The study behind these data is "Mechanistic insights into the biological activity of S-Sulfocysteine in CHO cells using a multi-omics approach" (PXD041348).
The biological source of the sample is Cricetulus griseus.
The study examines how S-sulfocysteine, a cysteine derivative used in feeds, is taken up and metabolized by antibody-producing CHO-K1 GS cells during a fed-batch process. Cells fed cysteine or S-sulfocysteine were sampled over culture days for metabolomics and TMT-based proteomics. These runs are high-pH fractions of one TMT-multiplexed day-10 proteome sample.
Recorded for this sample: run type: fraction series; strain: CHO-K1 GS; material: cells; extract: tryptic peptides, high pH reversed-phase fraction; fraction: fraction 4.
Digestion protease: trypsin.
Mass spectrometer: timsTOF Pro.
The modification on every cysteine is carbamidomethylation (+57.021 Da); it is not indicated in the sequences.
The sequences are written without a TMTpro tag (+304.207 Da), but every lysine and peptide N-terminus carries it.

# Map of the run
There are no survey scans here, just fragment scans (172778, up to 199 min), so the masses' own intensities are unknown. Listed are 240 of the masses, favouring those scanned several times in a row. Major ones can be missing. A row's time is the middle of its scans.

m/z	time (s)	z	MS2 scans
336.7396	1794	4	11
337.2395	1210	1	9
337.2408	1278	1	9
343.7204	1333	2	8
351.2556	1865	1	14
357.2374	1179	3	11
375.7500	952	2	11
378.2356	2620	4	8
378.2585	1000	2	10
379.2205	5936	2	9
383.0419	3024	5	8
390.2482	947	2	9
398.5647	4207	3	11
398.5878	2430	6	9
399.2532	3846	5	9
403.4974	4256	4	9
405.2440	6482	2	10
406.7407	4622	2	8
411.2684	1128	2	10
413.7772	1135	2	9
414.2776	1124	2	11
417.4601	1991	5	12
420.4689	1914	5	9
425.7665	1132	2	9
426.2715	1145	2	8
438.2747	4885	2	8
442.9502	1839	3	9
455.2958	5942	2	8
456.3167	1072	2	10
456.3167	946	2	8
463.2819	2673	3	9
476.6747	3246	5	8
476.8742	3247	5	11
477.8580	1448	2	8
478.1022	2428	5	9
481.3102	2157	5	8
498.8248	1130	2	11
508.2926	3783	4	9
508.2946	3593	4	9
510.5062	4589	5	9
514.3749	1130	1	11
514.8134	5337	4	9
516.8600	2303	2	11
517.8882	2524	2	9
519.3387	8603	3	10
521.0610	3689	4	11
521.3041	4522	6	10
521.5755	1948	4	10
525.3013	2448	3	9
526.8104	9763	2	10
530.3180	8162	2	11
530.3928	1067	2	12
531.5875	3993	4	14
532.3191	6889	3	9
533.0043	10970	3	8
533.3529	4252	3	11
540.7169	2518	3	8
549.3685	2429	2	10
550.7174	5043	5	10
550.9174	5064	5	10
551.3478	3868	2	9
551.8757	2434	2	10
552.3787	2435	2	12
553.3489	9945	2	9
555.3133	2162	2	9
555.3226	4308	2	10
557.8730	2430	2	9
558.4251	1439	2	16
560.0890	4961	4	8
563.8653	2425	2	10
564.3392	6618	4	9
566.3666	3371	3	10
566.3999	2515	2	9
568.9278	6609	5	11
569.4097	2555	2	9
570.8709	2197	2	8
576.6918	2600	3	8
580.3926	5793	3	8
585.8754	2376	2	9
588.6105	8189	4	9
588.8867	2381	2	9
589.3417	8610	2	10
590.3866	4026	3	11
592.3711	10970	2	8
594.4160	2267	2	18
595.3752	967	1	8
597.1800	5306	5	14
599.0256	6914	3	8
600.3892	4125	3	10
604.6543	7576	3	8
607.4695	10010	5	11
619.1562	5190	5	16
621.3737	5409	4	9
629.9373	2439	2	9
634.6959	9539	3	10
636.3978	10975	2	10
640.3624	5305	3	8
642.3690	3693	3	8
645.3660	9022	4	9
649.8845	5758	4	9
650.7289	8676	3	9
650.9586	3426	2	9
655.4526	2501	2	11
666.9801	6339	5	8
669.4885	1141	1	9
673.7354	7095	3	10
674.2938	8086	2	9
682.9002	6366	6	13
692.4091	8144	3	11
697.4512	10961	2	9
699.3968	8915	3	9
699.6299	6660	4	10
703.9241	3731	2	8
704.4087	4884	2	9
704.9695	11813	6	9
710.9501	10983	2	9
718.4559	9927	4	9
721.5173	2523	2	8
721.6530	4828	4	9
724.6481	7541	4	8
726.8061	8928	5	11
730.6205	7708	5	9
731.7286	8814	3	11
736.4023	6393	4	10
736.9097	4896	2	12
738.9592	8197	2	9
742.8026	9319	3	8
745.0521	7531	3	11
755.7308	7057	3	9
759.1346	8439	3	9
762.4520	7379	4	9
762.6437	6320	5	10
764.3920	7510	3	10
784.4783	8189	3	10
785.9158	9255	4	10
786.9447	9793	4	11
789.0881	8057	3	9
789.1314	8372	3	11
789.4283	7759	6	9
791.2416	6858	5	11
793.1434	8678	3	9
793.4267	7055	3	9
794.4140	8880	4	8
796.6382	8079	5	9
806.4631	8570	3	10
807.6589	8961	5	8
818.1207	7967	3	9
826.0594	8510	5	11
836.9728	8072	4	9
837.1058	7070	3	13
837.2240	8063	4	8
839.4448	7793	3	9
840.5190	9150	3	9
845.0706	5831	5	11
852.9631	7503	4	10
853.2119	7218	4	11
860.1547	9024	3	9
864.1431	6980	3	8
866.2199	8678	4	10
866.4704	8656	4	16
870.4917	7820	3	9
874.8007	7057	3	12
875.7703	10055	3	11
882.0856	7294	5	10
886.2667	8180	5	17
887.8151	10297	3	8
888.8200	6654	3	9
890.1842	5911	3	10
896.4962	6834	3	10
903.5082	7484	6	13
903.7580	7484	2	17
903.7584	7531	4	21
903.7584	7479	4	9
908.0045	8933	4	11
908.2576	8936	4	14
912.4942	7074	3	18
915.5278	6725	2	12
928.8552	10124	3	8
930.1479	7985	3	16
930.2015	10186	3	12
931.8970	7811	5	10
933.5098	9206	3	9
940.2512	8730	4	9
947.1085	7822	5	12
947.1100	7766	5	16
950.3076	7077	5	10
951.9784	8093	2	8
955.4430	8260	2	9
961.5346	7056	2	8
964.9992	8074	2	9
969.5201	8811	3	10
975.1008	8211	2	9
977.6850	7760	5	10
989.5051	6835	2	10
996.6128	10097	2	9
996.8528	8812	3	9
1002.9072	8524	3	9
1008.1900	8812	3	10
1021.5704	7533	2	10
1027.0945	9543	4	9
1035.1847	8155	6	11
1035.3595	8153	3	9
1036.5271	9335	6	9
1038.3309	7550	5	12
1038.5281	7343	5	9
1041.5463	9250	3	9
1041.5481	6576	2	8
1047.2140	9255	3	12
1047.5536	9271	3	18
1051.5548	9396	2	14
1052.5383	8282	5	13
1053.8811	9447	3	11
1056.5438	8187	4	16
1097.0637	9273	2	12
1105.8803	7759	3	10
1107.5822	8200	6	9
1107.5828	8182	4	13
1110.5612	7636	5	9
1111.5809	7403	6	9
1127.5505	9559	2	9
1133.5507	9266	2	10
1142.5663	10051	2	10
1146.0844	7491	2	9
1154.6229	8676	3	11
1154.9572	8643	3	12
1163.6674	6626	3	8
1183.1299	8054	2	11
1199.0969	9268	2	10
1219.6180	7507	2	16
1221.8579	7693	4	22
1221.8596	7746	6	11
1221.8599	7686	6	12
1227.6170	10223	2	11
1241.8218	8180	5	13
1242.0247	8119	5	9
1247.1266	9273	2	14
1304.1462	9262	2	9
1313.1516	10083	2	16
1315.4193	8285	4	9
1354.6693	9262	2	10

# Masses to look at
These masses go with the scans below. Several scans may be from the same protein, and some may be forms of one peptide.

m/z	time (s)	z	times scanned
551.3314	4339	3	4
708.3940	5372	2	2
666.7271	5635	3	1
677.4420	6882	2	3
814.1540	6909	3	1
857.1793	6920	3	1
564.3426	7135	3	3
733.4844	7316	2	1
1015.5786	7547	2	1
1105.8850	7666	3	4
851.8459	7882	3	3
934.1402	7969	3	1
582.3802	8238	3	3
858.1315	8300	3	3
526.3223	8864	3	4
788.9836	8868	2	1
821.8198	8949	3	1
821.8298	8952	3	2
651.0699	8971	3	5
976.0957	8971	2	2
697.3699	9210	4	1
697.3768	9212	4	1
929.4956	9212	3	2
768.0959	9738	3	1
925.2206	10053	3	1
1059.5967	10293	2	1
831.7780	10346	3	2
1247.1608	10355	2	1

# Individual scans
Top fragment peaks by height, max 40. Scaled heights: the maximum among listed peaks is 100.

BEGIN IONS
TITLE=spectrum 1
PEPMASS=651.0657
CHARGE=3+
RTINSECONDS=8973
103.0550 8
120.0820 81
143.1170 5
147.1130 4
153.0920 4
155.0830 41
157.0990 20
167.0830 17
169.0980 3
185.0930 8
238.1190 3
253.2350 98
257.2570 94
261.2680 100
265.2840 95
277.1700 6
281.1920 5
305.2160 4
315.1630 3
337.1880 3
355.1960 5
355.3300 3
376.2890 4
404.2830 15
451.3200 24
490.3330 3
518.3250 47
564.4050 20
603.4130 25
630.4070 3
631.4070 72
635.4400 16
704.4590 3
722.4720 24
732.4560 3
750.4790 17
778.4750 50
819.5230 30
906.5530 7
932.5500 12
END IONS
Peak identities:
y1 +K 451.3200
y2 +L 564.4050
y3 +A 635.4400
y4 +S 722.4720
y5 +P 819.5230
y6 +S 906.5530
b1 +V 404.2830
b2 +N 518.3250
b3 +L 631.4070
b4 +F 778.4750
b6 +PG 932.5500
y4-H2O 704.4590
a1 376.2890
a2 490.3330
a3 603.4130
a4 750.4790
internal-PG 155.0830
internal-SP-H2O 167.0830
internal-SP 185.0930
internal-PGLS 355.1960
immonium F 120.0820
whole tag 305.2160
Potential peptides:
1. VNLFPGLSPSALK 0.99
Source protein: 182 kDa tankyrase-1-binding protein (Tnks1bp1, A0A9J7JM77)

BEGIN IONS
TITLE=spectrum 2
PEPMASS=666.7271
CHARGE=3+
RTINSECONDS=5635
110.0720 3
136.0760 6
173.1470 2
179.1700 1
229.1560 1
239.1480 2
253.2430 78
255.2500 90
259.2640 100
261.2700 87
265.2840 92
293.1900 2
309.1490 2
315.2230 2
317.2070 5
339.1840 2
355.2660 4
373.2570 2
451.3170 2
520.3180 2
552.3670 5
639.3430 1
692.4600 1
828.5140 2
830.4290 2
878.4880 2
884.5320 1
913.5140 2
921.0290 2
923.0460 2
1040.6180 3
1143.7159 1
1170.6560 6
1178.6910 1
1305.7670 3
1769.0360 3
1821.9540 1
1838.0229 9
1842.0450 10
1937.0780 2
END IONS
Peak identities:
y1 +K 451.3170
y2 +T 552.3670
y4 +YL 828.5140
b4^2 520.3180
b5 +M 1170.6560
immonium Y 136.0760
Potential peptides:
1. KGMNMYLTK 0.90
Source protein: Importin subunit beta-1 (I79_005692, G3H5V0)

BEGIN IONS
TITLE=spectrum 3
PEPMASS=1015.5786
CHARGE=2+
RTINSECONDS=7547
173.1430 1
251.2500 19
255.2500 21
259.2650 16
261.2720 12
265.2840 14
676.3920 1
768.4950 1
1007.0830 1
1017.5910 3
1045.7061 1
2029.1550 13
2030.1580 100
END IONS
Peak identities:
y4 768.4950
prec-NH3^2 1007.0830
prec 2030.1580
Potential peptides:
1. MLQGQSAELFVAK 0.60
Source protein: U3 small nucleolar RNA-associated protein 6 homolog (Utp6, A0A8C2LBF0), if the peptide is right

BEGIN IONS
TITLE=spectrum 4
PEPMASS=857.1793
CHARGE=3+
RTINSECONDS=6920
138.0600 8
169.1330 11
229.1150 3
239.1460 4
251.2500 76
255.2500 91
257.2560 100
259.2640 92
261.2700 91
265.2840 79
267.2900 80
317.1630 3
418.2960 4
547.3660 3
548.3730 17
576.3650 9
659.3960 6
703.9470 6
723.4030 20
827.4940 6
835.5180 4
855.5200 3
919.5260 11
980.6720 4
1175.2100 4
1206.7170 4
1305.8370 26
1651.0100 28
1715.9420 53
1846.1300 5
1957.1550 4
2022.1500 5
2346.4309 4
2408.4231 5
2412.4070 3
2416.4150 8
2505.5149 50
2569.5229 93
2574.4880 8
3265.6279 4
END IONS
Peak identities:
y2 +PK 548.3730
y3 +K 980.6720
y6 +PEV 1305.8370
y7^2 +T 703.9470
y9 +PF 1651.0100
b1 +L 418.2960
b3 +SA 576.3650
b4 +M[Oxidation] 723.4030
b6 +PV 919.5260
b13 2022.1500
b6-CH4SO 855.5200
prec 2569.5229
Potential peptides:
1. LSAM[Oxidation]PVPFTPEVKPK 0.90
Source protein: High-mobility group nucleosome binding domain 5 (Hmgn5, G3I1P6)

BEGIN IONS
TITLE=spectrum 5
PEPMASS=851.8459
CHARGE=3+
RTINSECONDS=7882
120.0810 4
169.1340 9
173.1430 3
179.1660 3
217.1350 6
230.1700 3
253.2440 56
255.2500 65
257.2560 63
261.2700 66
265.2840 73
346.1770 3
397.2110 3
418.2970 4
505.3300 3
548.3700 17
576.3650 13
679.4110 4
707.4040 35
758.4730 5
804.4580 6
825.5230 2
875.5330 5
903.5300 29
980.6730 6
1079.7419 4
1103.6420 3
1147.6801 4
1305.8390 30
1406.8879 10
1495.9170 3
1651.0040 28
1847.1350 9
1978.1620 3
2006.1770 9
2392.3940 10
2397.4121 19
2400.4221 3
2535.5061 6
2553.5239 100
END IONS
Against scan 4, the neutral mass is about 16.00 Da lighter. Shared peaks include scan 4's b1, b3, y2, y3, y6 and y9. Moved by the same mass: scan 4's b4 to 707.4040, b6 to 903.5300, b13 to 2006.1770.
Peak identities:
y2 +PK 548.3700
y3 +K 980.6730
y4 +V 1079.7419
y6 +PE 1305.8390
y7 +T 1406.8879
y9 +PF 1651.0040
y10^2 +V 875.5330
y11 +P 1847.1350
y12 +M 1978.1620
b1 +L 418.2970
b2 +S 505.3300
b3 +A 576.3650
b4 +M 707.4040
b5 +P 804.4580
b6 +V 903.5300
b13 2006.1770
a4 679.4110
prec 2553.5239
internal-PFT 346.1770
internal-PEVK 758.4730
immonium F 120.0810
Potential peptides:
1. LSAMPVPFTPEVKPK 0.99
Source protein: High-mobility group nucleosome binding domain 5 (Hmgn5, G3I1P6)

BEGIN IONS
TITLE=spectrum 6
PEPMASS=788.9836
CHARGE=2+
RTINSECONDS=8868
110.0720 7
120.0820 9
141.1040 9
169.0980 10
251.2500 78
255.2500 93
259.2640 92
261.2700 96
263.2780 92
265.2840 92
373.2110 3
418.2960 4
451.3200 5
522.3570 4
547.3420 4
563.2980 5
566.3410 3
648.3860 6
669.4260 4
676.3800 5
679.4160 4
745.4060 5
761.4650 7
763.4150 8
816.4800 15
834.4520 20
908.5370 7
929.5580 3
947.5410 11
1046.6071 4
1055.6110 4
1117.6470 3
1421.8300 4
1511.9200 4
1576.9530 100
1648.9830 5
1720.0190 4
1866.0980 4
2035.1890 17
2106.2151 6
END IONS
Peak identities:
y1 +K 451.3200
y2 +A 522.3570
y3 +F 669.4260
y4 +F 816.4800
b1 +L 418.2960
b2 +E 547.3420
b3 +T 648.3860
b4 +I 761.4650
b5 +F 908.5370
b6 +F 1055.6110
prec 1576.9530
immonium F 120.0820
Potential peptides:
1. LETIFFAK 0.90
Source protein: Ubiquitin carboxyl-terminal hydrolase (Uchl5, G3HUN1)

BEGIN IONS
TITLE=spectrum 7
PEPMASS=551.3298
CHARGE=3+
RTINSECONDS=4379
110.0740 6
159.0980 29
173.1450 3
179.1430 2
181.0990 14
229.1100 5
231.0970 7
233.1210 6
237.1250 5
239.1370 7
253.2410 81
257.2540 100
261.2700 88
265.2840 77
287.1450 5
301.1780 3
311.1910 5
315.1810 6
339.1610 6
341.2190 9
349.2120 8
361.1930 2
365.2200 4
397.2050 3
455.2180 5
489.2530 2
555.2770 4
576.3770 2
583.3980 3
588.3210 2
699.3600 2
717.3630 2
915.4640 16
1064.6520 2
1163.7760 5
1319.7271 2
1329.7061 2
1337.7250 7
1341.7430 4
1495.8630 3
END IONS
Peak identities:
y2 +WR 361.1930
y2^2 181.0990
y3 +Q 489.2530
y4 +V 588.3210
y5 +E 717.3630
y7 +PT 915.4640
b4 1064.6520
Potential peptides:
1. KPTEVQWR 0.90
Source protein: Large ribosomal subunit protein uL24m (Mrpl24, G3HG71)

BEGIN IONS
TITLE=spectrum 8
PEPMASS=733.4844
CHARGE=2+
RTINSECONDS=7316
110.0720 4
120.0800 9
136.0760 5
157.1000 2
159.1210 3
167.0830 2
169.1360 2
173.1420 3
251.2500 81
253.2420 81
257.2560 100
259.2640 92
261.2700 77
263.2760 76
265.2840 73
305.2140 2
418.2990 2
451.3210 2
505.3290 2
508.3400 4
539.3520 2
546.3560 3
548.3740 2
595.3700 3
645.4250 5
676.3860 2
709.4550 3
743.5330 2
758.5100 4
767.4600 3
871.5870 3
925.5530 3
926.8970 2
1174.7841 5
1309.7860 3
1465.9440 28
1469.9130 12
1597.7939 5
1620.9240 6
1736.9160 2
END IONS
Peak identities:
y1 +K 451.3210
y3 +GS 595.3700
b1 +L 418.2990
b2 +Q 546.3560
b3 +V 645.4250
b4 +L 758.5100
b5 +I 871.5870
whole tag 305.2140
Potential peptides:
1. LQVLIGSK 0.90
Source protein: U3 small nucleolar RNA-associated protein 6 homolog (Utp6, A0A8C2LBF0)

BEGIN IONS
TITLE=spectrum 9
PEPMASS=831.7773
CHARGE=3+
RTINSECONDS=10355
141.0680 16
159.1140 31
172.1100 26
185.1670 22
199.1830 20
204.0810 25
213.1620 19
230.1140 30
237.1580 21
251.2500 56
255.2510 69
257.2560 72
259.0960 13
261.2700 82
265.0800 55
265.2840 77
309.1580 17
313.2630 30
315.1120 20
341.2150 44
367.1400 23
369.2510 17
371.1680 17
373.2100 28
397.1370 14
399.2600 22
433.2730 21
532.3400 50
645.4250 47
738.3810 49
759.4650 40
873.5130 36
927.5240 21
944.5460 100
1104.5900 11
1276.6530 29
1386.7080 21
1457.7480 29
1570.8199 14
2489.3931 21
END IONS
Peak identities:
b1 +Q 433.2730
b2 +V 532.3400
b3 +I 645.4250
b4 +N 759.4650
b5 +N 873.5130
b6 +A 944.5460
b7 +C 1104.5900
b9 +AT 1276.6530
b6-NH3 927.5240
b10-H2O 1386.7080
b11-H2O 1457.7480
b12-H2O 1570.8199
internal-LLN 341.2150
internal-IVSV 399.2600
Potential peptides:
1. QVINNACATQAIVSVLLNCT 0.90
Source protein: Ubiquitin carboxyl-terminal hydrolase (Uchl5, G3HUN1)

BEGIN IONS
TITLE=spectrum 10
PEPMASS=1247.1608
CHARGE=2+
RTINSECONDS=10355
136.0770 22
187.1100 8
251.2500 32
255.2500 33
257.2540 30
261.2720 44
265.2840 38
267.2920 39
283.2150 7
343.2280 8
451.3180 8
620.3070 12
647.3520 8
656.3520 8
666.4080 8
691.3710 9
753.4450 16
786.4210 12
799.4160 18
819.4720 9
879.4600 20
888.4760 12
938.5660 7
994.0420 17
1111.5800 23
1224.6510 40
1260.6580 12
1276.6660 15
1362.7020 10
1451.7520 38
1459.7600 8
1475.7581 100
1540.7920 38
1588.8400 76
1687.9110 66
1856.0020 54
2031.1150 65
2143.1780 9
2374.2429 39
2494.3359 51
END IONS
Peak identities:
y5 620.3070
b9 1276.6660
b11 +QA 1475.7581
b12 +I 1588.8400
b13 +V 1687.9110
b19 2374.2429
b15-H2O 1856.0020
Potential peptides:
1. QVINNACATQAIVSVLLNCT 0.55
Source protein: Ubiquitin carboxyl-terminal hydrolase (Uchl5, G3HUN1), if the peptide is right

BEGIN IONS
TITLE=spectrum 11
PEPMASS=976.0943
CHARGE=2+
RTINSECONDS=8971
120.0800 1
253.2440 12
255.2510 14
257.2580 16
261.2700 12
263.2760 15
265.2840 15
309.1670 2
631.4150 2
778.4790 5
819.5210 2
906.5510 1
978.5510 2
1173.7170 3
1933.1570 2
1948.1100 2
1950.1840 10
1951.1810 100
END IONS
The same neutral mass as scan 1, at another charge and at about the same time. Shared peaks include scan 1's b3, b4, y5 and y6.
Peak identities:
y5 819.5210
y6 +S 906.5510
y9 +PGL 1173.7170
b3 +VNL 631.4150
b4 +F 778.4790
prec 1951.1810
immonium F 120.0800
Potential peptides:
1. VNLFPGLSPSALK 0.90
Source protein: 182 kDa tankyrase-1-binding protein (Tnks1bp1, A0A9J7JM77)

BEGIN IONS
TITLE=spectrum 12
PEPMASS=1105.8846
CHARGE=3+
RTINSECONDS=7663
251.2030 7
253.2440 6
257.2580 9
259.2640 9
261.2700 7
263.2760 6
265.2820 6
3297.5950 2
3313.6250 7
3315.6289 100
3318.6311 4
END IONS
Peak identities:
prec 3315.6289
Potential peptides:
1. QLQETRAQDLASN[Ammonia-loss]QSECDM[Oxidation]AWVK 0.10
2. QLQETRAQDLASNQ[Ammonia-loss]SECDM[Oxidation]AWVK 0.05
3. QLQETRAQ[Ammonia-loss]DLASNQSECDM[Oxidation]AWVK 0.05
4. Q[Ammonia-loss]LQETRAQDLASNQSECDM[Oxidation]AWVK 0.05
The peaks do not settle the modification site.
Source protein: Importin subunit beta-1 (I79_005692, G3H5V0), if the peptide is right

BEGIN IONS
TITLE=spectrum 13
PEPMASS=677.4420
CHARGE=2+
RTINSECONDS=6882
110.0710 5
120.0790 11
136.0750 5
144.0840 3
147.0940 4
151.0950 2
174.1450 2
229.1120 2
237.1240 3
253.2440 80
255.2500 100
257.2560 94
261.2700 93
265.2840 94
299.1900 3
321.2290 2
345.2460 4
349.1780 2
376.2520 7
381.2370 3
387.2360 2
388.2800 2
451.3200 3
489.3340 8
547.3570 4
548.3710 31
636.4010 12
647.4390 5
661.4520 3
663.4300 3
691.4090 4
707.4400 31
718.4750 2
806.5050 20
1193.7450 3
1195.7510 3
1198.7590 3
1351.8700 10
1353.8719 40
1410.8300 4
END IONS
Peak identities:
y1 +K 451.3200
y2 +P 548.3710
y3 +V 647.4390
y4 +A 718.4750
b1 +A 376.2520
b2 +L 489.3340
b3 +F 636.4010
b4 +A 707.4400
b5 +V 806.5050
prec 1353.8719
immonium F 120.0790
Potential peptides:
1. ALFAVPK 0.99
Source protein: Cleavage and polyadenylation specificity factor subunit 5 (Nudt21, A0A061IC83)

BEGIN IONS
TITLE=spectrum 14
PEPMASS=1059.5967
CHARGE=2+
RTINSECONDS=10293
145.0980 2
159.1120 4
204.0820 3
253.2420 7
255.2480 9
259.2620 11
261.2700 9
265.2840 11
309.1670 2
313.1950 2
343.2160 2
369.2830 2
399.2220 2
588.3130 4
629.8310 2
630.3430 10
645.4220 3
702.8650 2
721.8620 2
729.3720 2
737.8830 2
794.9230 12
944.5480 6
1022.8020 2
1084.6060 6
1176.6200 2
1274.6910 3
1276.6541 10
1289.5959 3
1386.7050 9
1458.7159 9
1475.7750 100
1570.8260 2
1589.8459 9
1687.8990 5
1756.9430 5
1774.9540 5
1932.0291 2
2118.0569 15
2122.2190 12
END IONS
Compared with scan 9, the neutral mass is about 375.13 Da lighter. The peaks in common include scan 9's b3, b6 and b9.
Peak identities:
b3 +QVI 645.4220
b6 +NNA 944.5480
b9 +CAT 1276.6541
b11 +QA 1475.7750
b13 +IV 1687.8990
b14 +S 1774.9540
b10-H2O 1386.7050
b11-NH3 1458.7159
b12-H2O 1570.8260
b14-H2O 1756.9430
Potential peptides:
1. QVINNACATQAIVSVLL 0.85
Source protein: Ubiquitin carboxyl-terminal hydrolase (Uchl5, G3HUN1)

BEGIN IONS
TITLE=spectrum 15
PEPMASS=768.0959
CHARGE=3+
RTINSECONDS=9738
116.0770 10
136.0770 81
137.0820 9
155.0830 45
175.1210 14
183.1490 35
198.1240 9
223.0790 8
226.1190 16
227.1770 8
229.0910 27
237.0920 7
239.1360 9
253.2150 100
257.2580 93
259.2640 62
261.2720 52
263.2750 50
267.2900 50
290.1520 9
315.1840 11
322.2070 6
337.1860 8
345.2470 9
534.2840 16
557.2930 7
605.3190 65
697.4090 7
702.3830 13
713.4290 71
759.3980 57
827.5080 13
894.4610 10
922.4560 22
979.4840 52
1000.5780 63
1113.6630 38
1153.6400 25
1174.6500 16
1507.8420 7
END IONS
Peak identities:
y1 +R 175.1210
y6 713.4290
y9 +SSL 1000.5780
y10 +I 1113.6630
b2 +DN 534.2840
b3 +A 605.3190
b4 +P 702.3830
b5 +G 759.3980
b6 +Y 922.4560
b7 +G 979.4840
a6 894.4610
internal-PG 155.0830
internal-PQ-CO 198.1240
internal-PQ 226.1190
internal-II 227.1770
immonium Y 136.0770
immonium Y iso1 137.0820
Potential peptides:
1. DNAPGYGPIISSLPQLLSR 0.99
Source protein: Cleavage and polyadenylation specificity factor subunit 5 (Nudt21, A0A061IC83)

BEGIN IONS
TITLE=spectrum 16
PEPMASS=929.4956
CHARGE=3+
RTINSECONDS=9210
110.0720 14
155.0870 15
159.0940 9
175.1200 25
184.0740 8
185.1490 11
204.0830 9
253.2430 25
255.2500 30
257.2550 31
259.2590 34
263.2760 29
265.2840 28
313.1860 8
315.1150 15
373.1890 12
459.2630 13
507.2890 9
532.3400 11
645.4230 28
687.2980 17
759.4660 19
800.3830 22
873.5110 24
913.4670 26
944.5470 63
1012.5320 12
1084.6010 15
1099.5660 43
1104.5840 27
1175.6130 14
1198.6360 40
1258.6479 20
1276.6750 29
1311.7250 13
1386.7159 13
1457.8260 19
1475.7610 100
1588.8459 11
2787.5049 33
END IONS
Against scan 9, the neutral mass is about 293.15 Da heavier. The peaks in common include scan 9's b2, b3, b4, b5, b6, b7 and b9.
Peak identities:
y1 +R 175.1200
y5 687.2980
y6 +L 800.3830
y7 +L 913.4670
y8 +V 1012.5320
y9 +S 1099.5660
y10 +V 1198.6360
y11 +I 1311.7250
b2 +QV 532.3400
b3 +I 645.4230
b4 +N 759.4660
b5 +N 873.5110
b6 +A 944.5470
b7 +C 1104.5840
b8 +A 1175.6130
b9 +T 1276.6750
b11 +QA 1475.7610
b12 +I 1588.8459
b9-H2O 1258.6479
b10-H2O 1386.7159
internal-QAI 313.1860
immonium H 110.0720
Potential peptides:
1. QVINNACATQAIVSVLLNCTHR 0.99
Source protein: Ubiquitin carboxyl-terminal hydrolase (Uchl5, G3HUN1)

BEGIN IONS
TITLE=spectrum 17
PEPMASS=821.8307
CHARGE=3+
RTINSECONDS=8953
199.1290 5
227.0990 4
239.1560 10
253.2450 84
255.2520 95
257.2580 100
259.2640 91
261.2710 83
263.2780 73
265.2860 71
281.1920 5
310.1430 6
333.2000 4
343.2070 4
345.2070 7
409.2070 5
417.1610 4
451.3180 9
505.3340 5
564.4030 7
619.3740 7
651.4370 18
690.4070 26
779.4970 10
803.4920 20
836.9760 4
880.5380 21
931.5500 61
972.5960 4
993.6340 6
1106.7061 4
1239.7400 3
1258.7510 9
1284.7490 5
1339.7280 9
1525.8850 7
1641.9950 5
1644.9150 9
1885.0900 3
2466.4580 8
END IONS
Peak identities:
y1 +K 451.3180
y2 +L 564.4030
y3 +S 651.4370
y4 +Q 779.4970
y5 +T 880.5380
y6 +I 993.6340
y7 +I 1106.7061
b2 +SI 505.3340
b3 +N 619.3740
b4 +A 690.4070
b5 +L 803.4920
b6 +Q 931.5500
Potential peptides:
1. SINALQPETVIITQSLK 0.99
Source protein: Proliferation marker protein Ki-67 isoform X4 (Mki67, A0A9J7JL39)

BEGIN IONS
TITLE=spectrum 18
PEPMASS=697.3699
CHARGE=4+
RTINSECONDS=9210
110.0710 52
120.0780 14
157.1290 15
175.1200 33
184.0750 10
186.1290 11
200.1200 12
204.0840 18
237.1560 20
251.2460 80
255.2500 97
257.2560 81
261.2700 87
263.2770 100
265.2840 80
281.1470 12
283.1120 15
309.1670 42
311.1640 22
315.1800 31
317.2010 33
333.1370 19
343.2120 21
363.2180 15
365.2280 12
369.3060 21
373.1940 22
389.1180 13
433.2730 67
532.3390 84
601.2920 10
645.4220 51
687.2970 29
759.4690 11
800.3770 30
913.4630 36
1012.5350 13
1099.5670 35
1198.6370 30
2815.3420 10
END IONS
Same neutral mass as scan 16, at another charge and at about the same time. Shared peaks include scan 16's b4, y1, y5, y6, y7, y8, y9 and y10.
Peak identities:
y1 +R 175.1200
y5 687.2970
y6 +L 800.3770
y7 +L 913.4630
y8 +V 1012.5350
y9 +S 1099.5670
y10 +V 1198.6370
b1 +Q 433.2730
b2 +V 532.3390
b3 +I 645.4220
b4 +N 759.4690
immonium H 110.0710
Potential peptides:
1. QVINNACATQAIVSVLLNCTHR 0.99
Source protein: Ubiquitin carboxyl-terminal hydrolase (Uchl5, G3HUN1)

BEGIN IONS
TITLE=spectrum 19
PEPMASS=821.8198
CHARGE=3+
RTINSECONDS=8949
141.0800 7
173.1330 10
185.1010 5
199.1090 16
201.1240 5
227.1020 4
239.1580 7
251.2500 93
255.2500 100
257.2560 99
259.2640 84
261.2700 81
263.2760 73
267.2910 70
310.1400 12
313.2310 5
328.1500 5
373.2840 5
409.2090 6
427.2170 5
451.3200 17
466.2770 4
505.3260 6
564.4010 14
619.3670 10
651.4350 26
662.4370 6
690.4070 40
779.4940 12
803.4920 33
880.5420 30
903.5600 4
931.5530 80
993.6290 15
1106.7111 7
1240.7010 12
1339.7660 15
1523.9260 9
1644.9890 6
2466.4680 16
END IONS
The same precursor as scan 17 and at about the same time. Shared peaks include that scan's b6, y1, y2, y3, y4, y5, y6 and y7.
Peak identities:
y1 +K 451.3200
y2 +L 564.4010
y3 +S 651.4350
y4 +Q 779.4940
y5 +T 880.5420
y6 +I 993.6290
y7 +I 1106.7111
b2 +SI 505.3260
b3 +N 619.3670
b4 +A 690.4070
b5 +L 803.4920
b6 +Q 931.5530
b10-H2O 1339.7660
a6 903.5600
internal-PET-H2O 310.1400
internal-PET 328.1500
internal-PETV 427.2170
Potential peptides:
1. SINALQPETVIITQSLK 0.90
Source protein: Proliferation marker protein Ki-67 isoform X4 (Mki67, A0A9J7JL39)

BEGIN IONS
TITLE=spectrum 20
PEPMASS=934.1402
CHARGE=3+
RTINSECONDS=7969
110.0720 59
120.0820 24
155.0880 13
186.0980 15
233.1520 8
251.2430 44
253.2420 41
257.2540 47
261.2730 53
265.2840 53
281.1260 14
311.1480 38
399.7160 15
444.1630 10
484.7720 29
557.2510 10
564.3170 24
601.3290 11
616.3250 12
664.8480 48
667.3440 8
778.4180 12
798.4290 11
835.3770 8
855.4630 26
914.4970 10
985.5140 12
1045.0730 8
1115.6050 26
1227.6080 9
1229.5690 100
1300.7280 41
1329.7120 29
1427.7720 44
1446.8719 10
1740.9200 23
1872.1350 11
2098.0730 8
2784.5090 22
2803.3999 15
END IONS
Peak identities: no ion series assigned
Potential peptides: no peptide assigned

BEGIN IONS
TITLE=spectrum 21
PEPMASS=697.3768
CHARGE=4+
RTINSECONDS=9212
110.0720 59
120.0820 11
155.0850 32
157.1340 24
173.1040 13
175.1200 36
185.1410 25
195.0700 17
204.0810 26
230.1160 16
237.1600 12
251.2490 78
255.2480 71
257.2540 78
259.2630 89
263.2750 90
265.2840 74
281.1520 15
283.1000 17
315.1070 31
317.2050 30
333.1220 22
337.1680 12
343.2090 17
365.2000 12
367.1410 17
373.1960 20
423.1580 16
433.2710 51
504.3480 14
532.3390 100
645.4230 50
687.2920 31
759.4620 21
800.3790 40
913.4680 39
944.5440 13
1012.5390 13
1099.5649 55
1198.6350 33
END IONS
Same neutral mass as scan 16, at another charge and at about the same time. Recurring here: that scan's b6, y1, y5, y6, y7, y8, y9 and y10.
Peak identities:
y1 +R 175.1200
y5 687.2920
y6 +L 800.3790
y7 +L 913.4680
y8 +V 1012.5390
y9 +S 1099.5649
y10 +V 1198.6350
b1 +Q 433.2710
b2 +V 532.3390
b3 +I 645.4230
b4 +N 759.4620
b6 +NA 944.5440
a2 504.3480
internal-CAT 333.1220
immonium H 110.0720
Potential peptides:
1. QVINNACATQAIVSVLLNCTHR 0.99
Source protein: Ubiquitin carboxyl-terminal hydrolase (Uchl5, G3HUN1)

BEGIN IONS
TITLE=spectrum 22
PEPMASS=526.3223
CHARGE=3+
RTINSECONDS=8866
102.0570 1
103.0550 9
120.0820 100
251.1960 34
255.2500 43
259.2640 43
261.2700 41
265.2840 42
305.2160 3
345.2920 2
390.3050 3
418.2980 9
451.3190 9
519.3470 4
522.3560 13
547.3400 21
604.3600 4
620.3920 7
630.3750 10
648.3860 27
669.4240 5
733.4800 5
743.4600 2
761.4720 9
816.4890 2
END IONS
The same neutral mass as scan 6, in a different charge state and at about the same time. Shared peaks include that scan's b1, b2, b3, b4, y1, y2, y3 and y4.
Peak identities:
y1 +K 451.3190
y2 +A 522.3560
y3 +F 669.4240
y4 +F 816.4890
b1 +L 418.2980
b2 +E 547.3400
b3 +T 648.3860
b4 +I 761.4720
b3-H2O 630.3750
b4-H2O 743.4600
a1 390.3050
a2 519.3470
a3 620.3920
a4 733.4800
immonium F 120.0820
whole tag 305.2160
Potential peptides:
1. LETIFFAK 0.99
Source protein: Ubiquitin carboxyl-terminal hydrolase (Uchl5, G3HUN1)

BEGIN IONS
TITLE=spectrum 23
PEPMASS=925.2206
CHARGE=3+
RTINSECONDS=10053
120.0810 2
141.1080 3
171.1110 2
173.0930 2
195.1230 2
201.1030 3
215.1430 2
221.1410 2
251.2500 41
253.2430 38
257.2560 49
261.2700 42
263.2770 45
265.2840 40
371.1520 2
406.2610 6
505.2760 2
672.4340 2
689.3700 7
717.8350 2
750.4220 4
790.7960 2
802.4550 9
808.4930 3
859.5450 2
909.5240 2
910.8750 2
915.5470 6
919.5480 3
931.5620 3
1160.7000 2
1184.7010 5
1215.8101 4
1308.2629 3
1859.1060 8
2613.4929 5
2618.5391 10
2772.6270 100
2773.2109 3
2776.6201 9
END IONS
Peak identities:
y6^2 672.4340
y11 1859.1060
y16^2 1184.7010
b1 +T 406.2610
b4 +PEG 689.3700
b5 +L 802.4550
b6 +L 915.5470
prec-NH3^3 919.5480
immonium F 120.0810
Potential peptides:
1. TPEGLLPFAEAEAFLKK 0.90
Source protein: MAP7 domain-containing protein 1 isoform X2 (Map7d1, A0A9J7FCK6)

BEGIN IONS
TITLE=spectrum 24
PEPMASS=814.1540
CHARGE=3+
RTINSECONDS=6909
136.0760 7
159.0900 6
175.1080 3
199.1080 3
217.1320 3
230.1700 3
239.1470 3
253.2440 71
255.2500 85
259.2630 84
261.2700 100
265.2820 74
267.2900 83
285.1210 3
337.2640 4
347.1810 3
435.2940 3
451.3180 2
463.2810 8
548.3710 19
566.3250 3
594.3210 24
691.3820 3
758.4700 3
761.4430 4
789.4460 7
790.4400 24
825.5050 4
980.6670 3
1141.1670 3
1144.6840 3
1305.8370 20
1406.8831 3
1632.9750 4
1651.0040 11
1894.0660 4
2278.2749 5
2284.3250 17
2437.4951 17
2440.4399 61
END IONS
Against scan 5, this peptide measures about 113.08 Da lighter. Recurring here: scan 5's y2, y3, y6, y7 and y9. Moved by the same mass: that scan's b3 to 463.2810 (b2 here), b4 to 594.3210 (b3 here), b5 to 691.3820 (b4 here), b6 to 790.4400 (b5 here).
Peak identities:
y1 +K 451.3180
y2 +P 548.3710
y3 +K 980.6670
y6 +PEV 1305.8370
y7 +T 1406.8831
y9 +PF 1651.0040
b2 +SA 463.2810
b3 +M 594.3210
b4 +P 691.3820
b5 +V 790.4400
y9-H2O 1632.9750
a3 566.3250
prec 2440.4399
Potential peptides:
1. SAMPVPFTPEVKPK 0.99
Source protein: High-mobility group nucleosome binding domain 5 (Hmgn5, G3I1P6)

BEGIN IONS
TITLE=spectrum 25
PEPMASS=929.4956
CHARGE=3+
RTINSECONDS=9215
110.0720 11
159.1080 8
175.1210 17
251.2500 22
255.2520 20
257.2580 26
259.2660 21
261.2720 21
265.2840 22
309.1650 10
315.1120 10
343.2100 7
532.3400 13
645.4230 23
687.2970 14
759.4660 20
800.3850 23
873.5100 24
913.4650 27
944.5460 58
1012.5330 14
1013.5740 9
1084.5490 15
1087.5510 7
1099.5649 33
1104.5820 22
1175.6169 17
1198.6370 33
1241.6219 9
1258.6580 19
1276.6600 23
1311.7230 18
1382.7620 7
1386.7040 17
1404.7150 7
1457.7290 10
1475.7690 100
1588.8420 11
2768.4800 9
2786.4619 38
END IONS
Same precursor as scan 16 and at about the same time. Shared peaks include scan 16's y1, y5, y6, y7, y8, y9, y10 and y11.
Peak identities:
y1 +R 175.1210
y5 687.2970
y6 +L 800.3850
y7 +L 913.4650
y8 +V 1012.5330
y9 +S 1099.5649
y10 +V 1198.6370
y11 +I 1311.7230
y12 +A 1382.7620
b2 +QV 532.3400
b3 +I 645.4230
b4 +N 759.4660
b5 +N 873.5100
b6 +A 944.5460
b7 +C 1104.5820
b8 +A 1175.6169
b9 +T 1276.6600
b10 +Q 1404.7150
b11 +A 1475.7690
b12 +I 1588.8420
b7-NH3 1087.5510
b9-H2O 1258.6580
b10-H2O 1386.7040
prec 2786.4619
immonium H 110.0720
Potential peptides:
1. QVINNACATQAIVSVLLNCTHR 0.99
Source protein: Ubiquitin carboxyl-terminal hydrolase (Uchl5, G3HUN1)

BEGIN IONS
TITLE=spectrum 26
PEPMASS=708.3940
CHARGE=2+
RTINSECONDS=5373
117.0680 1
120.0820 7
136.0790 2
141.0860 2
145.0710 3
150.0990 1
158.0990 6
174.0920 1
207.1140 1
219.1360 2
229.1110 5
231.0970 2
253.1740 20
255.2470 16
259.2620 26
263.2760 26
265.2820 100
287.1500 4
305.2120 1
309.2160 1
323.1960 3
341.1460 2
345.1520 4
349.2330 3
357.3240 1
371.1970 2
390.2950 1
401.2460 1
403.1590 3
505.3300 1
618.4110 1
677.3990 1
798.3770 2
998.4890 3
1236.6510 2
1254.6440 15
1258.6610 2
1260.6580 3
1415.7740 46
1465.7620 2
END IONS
Peak identities:
y8 798.3770
y10 +SI 998.4890
b2 +IS 505.3300
b3 +I 618.4110
prec 1415.7740
immonium F 120.0820
whole tag 305.2120
Potential peptides:
1. ISISTSGGSFR 0.90
Source protein: Keratin, type II cytoskeletal 5 (KRT5, P13647, Homo sapiens) (or a close relative), a common contaminant

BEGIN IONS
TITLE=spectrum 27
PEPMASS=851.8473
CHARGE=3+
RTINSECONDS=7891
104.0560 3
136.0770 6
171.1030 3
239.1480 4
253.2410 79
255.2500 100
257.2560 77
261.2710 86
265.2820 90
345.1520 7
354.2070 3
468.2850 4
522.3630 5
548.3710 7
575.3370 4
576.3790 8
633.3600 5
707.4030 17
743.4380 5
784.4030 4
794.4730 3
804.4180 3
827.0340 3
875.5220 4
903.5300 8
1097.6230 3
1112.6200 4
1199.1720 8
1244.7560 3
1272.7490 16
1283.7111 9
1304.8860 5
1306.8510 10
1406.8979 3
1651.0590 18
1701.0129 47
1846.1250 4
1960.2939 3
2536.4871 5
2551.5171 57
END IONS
Same precursor as scan 5 and at about the same time. Shared peaks include that scan's b3, b4, b6, y2 and y7.
Peak identities:
y2 +PK 548.3710
y7 1406.8979
b3 +LSA 576.3790
b4 +M 707.4030
b6 +PV 903.5300
Potential peptides:
1. LSAMPVPFTPEVKPK 0.90
Source protein: High-mobility group nucleosome binding domain 5 (Hmgn5, G3I1P6)

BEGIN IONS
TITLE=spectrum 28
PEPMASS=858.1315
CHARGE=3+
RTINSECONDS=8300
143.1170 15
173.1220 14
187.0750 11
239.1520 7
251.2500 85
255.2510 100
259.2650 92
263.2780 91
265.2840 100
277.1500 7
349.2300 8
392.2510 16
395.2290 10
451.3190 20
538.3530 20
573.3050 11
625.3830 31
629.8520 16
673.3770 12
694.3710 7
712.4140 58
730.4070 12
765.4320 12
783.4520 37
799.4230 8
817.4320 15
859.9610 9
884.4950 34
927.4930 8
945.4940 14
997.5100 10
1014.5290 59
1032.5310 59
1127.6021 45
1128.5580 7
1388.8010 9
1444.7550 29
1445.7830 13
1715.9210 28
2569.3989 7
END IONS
Peak identities:
y1 +K 451.3190
y2 +S 538.3530
y3 +S 625.3830
y4 +S 712.4140
y5 +A 783.4520
y6 +T 884.4950
b1 +S 392.2510
b4 +PPS 673.3770
b5 +G 730.4070
b6 +S 817.4320
b7 +Q 945.4940
b8 +S 1032.5310
b12 1444.7550
y5-H2O 765.4320
b6-H2O 799.4230
b7-H2O 927.4930
b8-H2O 1014.5290
b9-H2O 1127.6021
Potential peptides:
1. SPPSGSQSLLEGIMTASSSK 0.99
Source protein: 182 kDa tankyrase-1-binding protein (Tnks1bp1, A0A9J7JM77)

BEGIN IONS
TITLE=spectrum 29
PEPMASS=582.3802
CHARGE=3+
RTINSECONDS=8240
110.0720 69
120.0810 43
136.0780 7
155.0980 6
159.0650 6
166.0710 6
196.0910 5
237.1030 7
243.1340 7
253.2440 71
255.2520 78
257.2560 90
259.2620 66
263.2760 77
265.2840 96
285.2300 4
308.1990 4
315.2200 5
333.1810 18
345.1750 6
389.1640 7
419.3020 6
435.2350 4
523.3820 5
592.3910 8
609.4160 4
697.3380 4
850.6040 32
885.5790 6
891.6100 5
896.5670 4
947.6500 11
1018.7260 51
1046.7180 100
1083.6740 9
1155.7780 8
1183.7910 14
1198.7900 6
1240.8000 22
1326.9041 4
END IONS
Peak identities:
b2 +LK 850.6040
b3 +P 947.6500
b4 +V 1046.7180
b5 +H 1183.7910
b5^2 592.3910
b6 +G 1240.8000
a4 1018.7260
a5 1155.7780
immonium H 110.0720
immonium F 120.0810
Potential peptides:
1. LKPVHGLIFL 0.90
Source protein: Ubiquitin carboxyl-terminal hydrolase (Uchl5, G3HUN1)

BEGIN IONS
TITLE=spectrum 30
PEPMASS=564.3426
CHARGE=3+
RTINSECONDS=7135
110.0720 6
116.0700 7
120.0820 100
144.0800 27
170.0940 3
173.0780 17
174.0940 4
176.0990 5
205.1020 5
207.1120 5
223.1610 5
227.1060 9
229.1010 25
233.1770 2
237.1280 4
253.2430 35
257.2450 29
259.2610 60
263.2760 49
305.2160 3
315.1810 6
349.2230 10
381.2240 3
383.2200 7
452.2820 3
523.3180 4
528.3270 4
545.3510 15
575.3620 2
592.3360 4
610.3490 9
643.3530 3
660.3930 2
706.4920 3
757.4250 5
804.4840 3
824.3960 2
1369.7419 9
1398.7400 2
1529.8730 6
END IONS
Peak identities:
y3 +KVR 706.4920
b1 +F 452.2820
b2 +A 523.3180
b3 +S 610.3490
b4 +F 757.4250
y4-NH3 804.4840
b3-H2O 592.3360
immonium F 120.0820
whole tag 305.2160
Potential peptides:
1. FASFIDKVR 0.99
Source protein: Keratin, type II cytoskeletal 5 (KRT5, P13647, Homo sapiens) (or a close relative), a common contaminant

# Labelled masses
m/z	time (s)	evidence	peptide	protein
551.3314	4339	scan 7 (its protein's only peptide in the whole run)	KPTEVQWR	Mrpl24 (rests on one peptide)
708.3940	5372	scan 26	ISISTSGGSFR	KRT5 of Homo sapiens (or a close relative), a contaminant
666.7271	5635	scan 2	KGMNMYLTK	Importin subunit beta-1 (G3H5V0)
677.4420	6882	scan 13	ALFAVPK	Nudt21
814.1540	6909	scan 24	SAMPVPFTPEVKPK	Hmgn5
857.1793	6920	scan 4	LSAM[Oxidation]PVPFTPEVKPK	Hmgn5
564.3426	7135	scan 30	FASFIDKVR	KRT5 of Homo sapiens (or a close relative), a contaminant
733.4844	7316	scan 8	LQVLIGSK	Utp6
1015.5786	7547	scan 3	MLQGQSAELFVAK (uncertain)	Utp6, if the peptide is right
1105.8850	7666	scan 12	QLQETRAQDLASN[Ammonia-loss]QSECDM[Oxidation]AWVK (only a guess)	Importin subunit beta-1 (G3H5V0), if the peptide is right
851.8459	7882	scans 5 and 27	LSAMPVPFTPEVKPK	Hmgn5
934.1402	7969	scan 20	unknown	-
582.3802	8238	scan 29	LKPVHGLIFL	Uchl5
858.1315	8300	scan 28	SPPSGSQSLLEGIMTASSSK	Tnks1bp1
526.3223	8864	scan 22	LETIFFAK	Uchl5
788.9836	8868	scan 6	LETIFFAK	Uchl5
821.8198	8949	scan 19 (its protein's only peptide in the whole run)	SINALQPETVIITQSLK	Mki67 (rests on one peptide)
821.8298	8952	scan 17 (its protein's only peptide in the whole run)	SINALQPETVIITQSLK	Mki67 (rests on one peptide)
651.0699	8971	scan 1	VNLFPGLSPSALK	Tnks1bp1
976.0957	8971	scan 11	VNLFPGLSPSALK	Tnks1bp1
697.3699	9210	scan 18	QVINNACATQAIVSVLLNCTHR	Uchl5
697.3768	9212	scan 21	QVINNACATQAIVSVLLNCTHR	Uchl5
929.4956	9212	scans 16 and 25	QVINNACATQAIVSVLLNCTHR	Uchl5
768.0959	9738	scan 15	DNAPGYGPIISSLPQLLSR	Nudt21
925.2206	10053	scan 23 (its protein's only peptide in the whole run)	TPEGLLPFAEAEAFLKK	Map7d1 (rests on one peptide)
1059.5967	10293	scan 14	QVINNACATQAIVSVLL	Uchl5
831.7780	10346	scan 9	QVINNACATQAIVSVLLNCT	Uchl5
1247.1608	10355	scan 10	QVINNACATQAIVSVLLNCT (uncertain)	Uchl5, if the peptide is right

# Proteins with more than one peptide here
- Scans 1, 11 and 28: 2 peptides of 182 kDa tankyrase-1-binding protein (Tnks1bp1, A0A9J7JM77). These scans cover residues 1418-1437 and 1617-1629 of its 1701 residues.
- Scans 4, 5, 24 and 27: 2 peptides of High-mobility group nucleosome binding domain 5 (Hmgn5, G3I1P6). These scans cover residues 21-35 of its 297 residues.
- Scans 6, 9, 14, 16, 18, 21, 22, 25 and 29: 5 peptides of Ubiquitin carboxyl-terminal hydrolase (Uchl5, G3HUN1). These scans cover residues 46-55 and 74-103 of its 329 residues. Scan 10 may belong here too.
- Scans 13 and 15: 2 peptides of Cleavage and polyadenylation specificity factor subunit 5 (Nudt21, A0A061IC83). These scans cover residues 183-189 and 203-221 of its 227 residues.
- Scans 26 and 30: 2 peptides of Keratin, type II cytoskeletal 5 (KRT5, P13647, Homo sapiens), a common contaminant. These scans cover residues 74-84 and 179-187 of its 590 residues.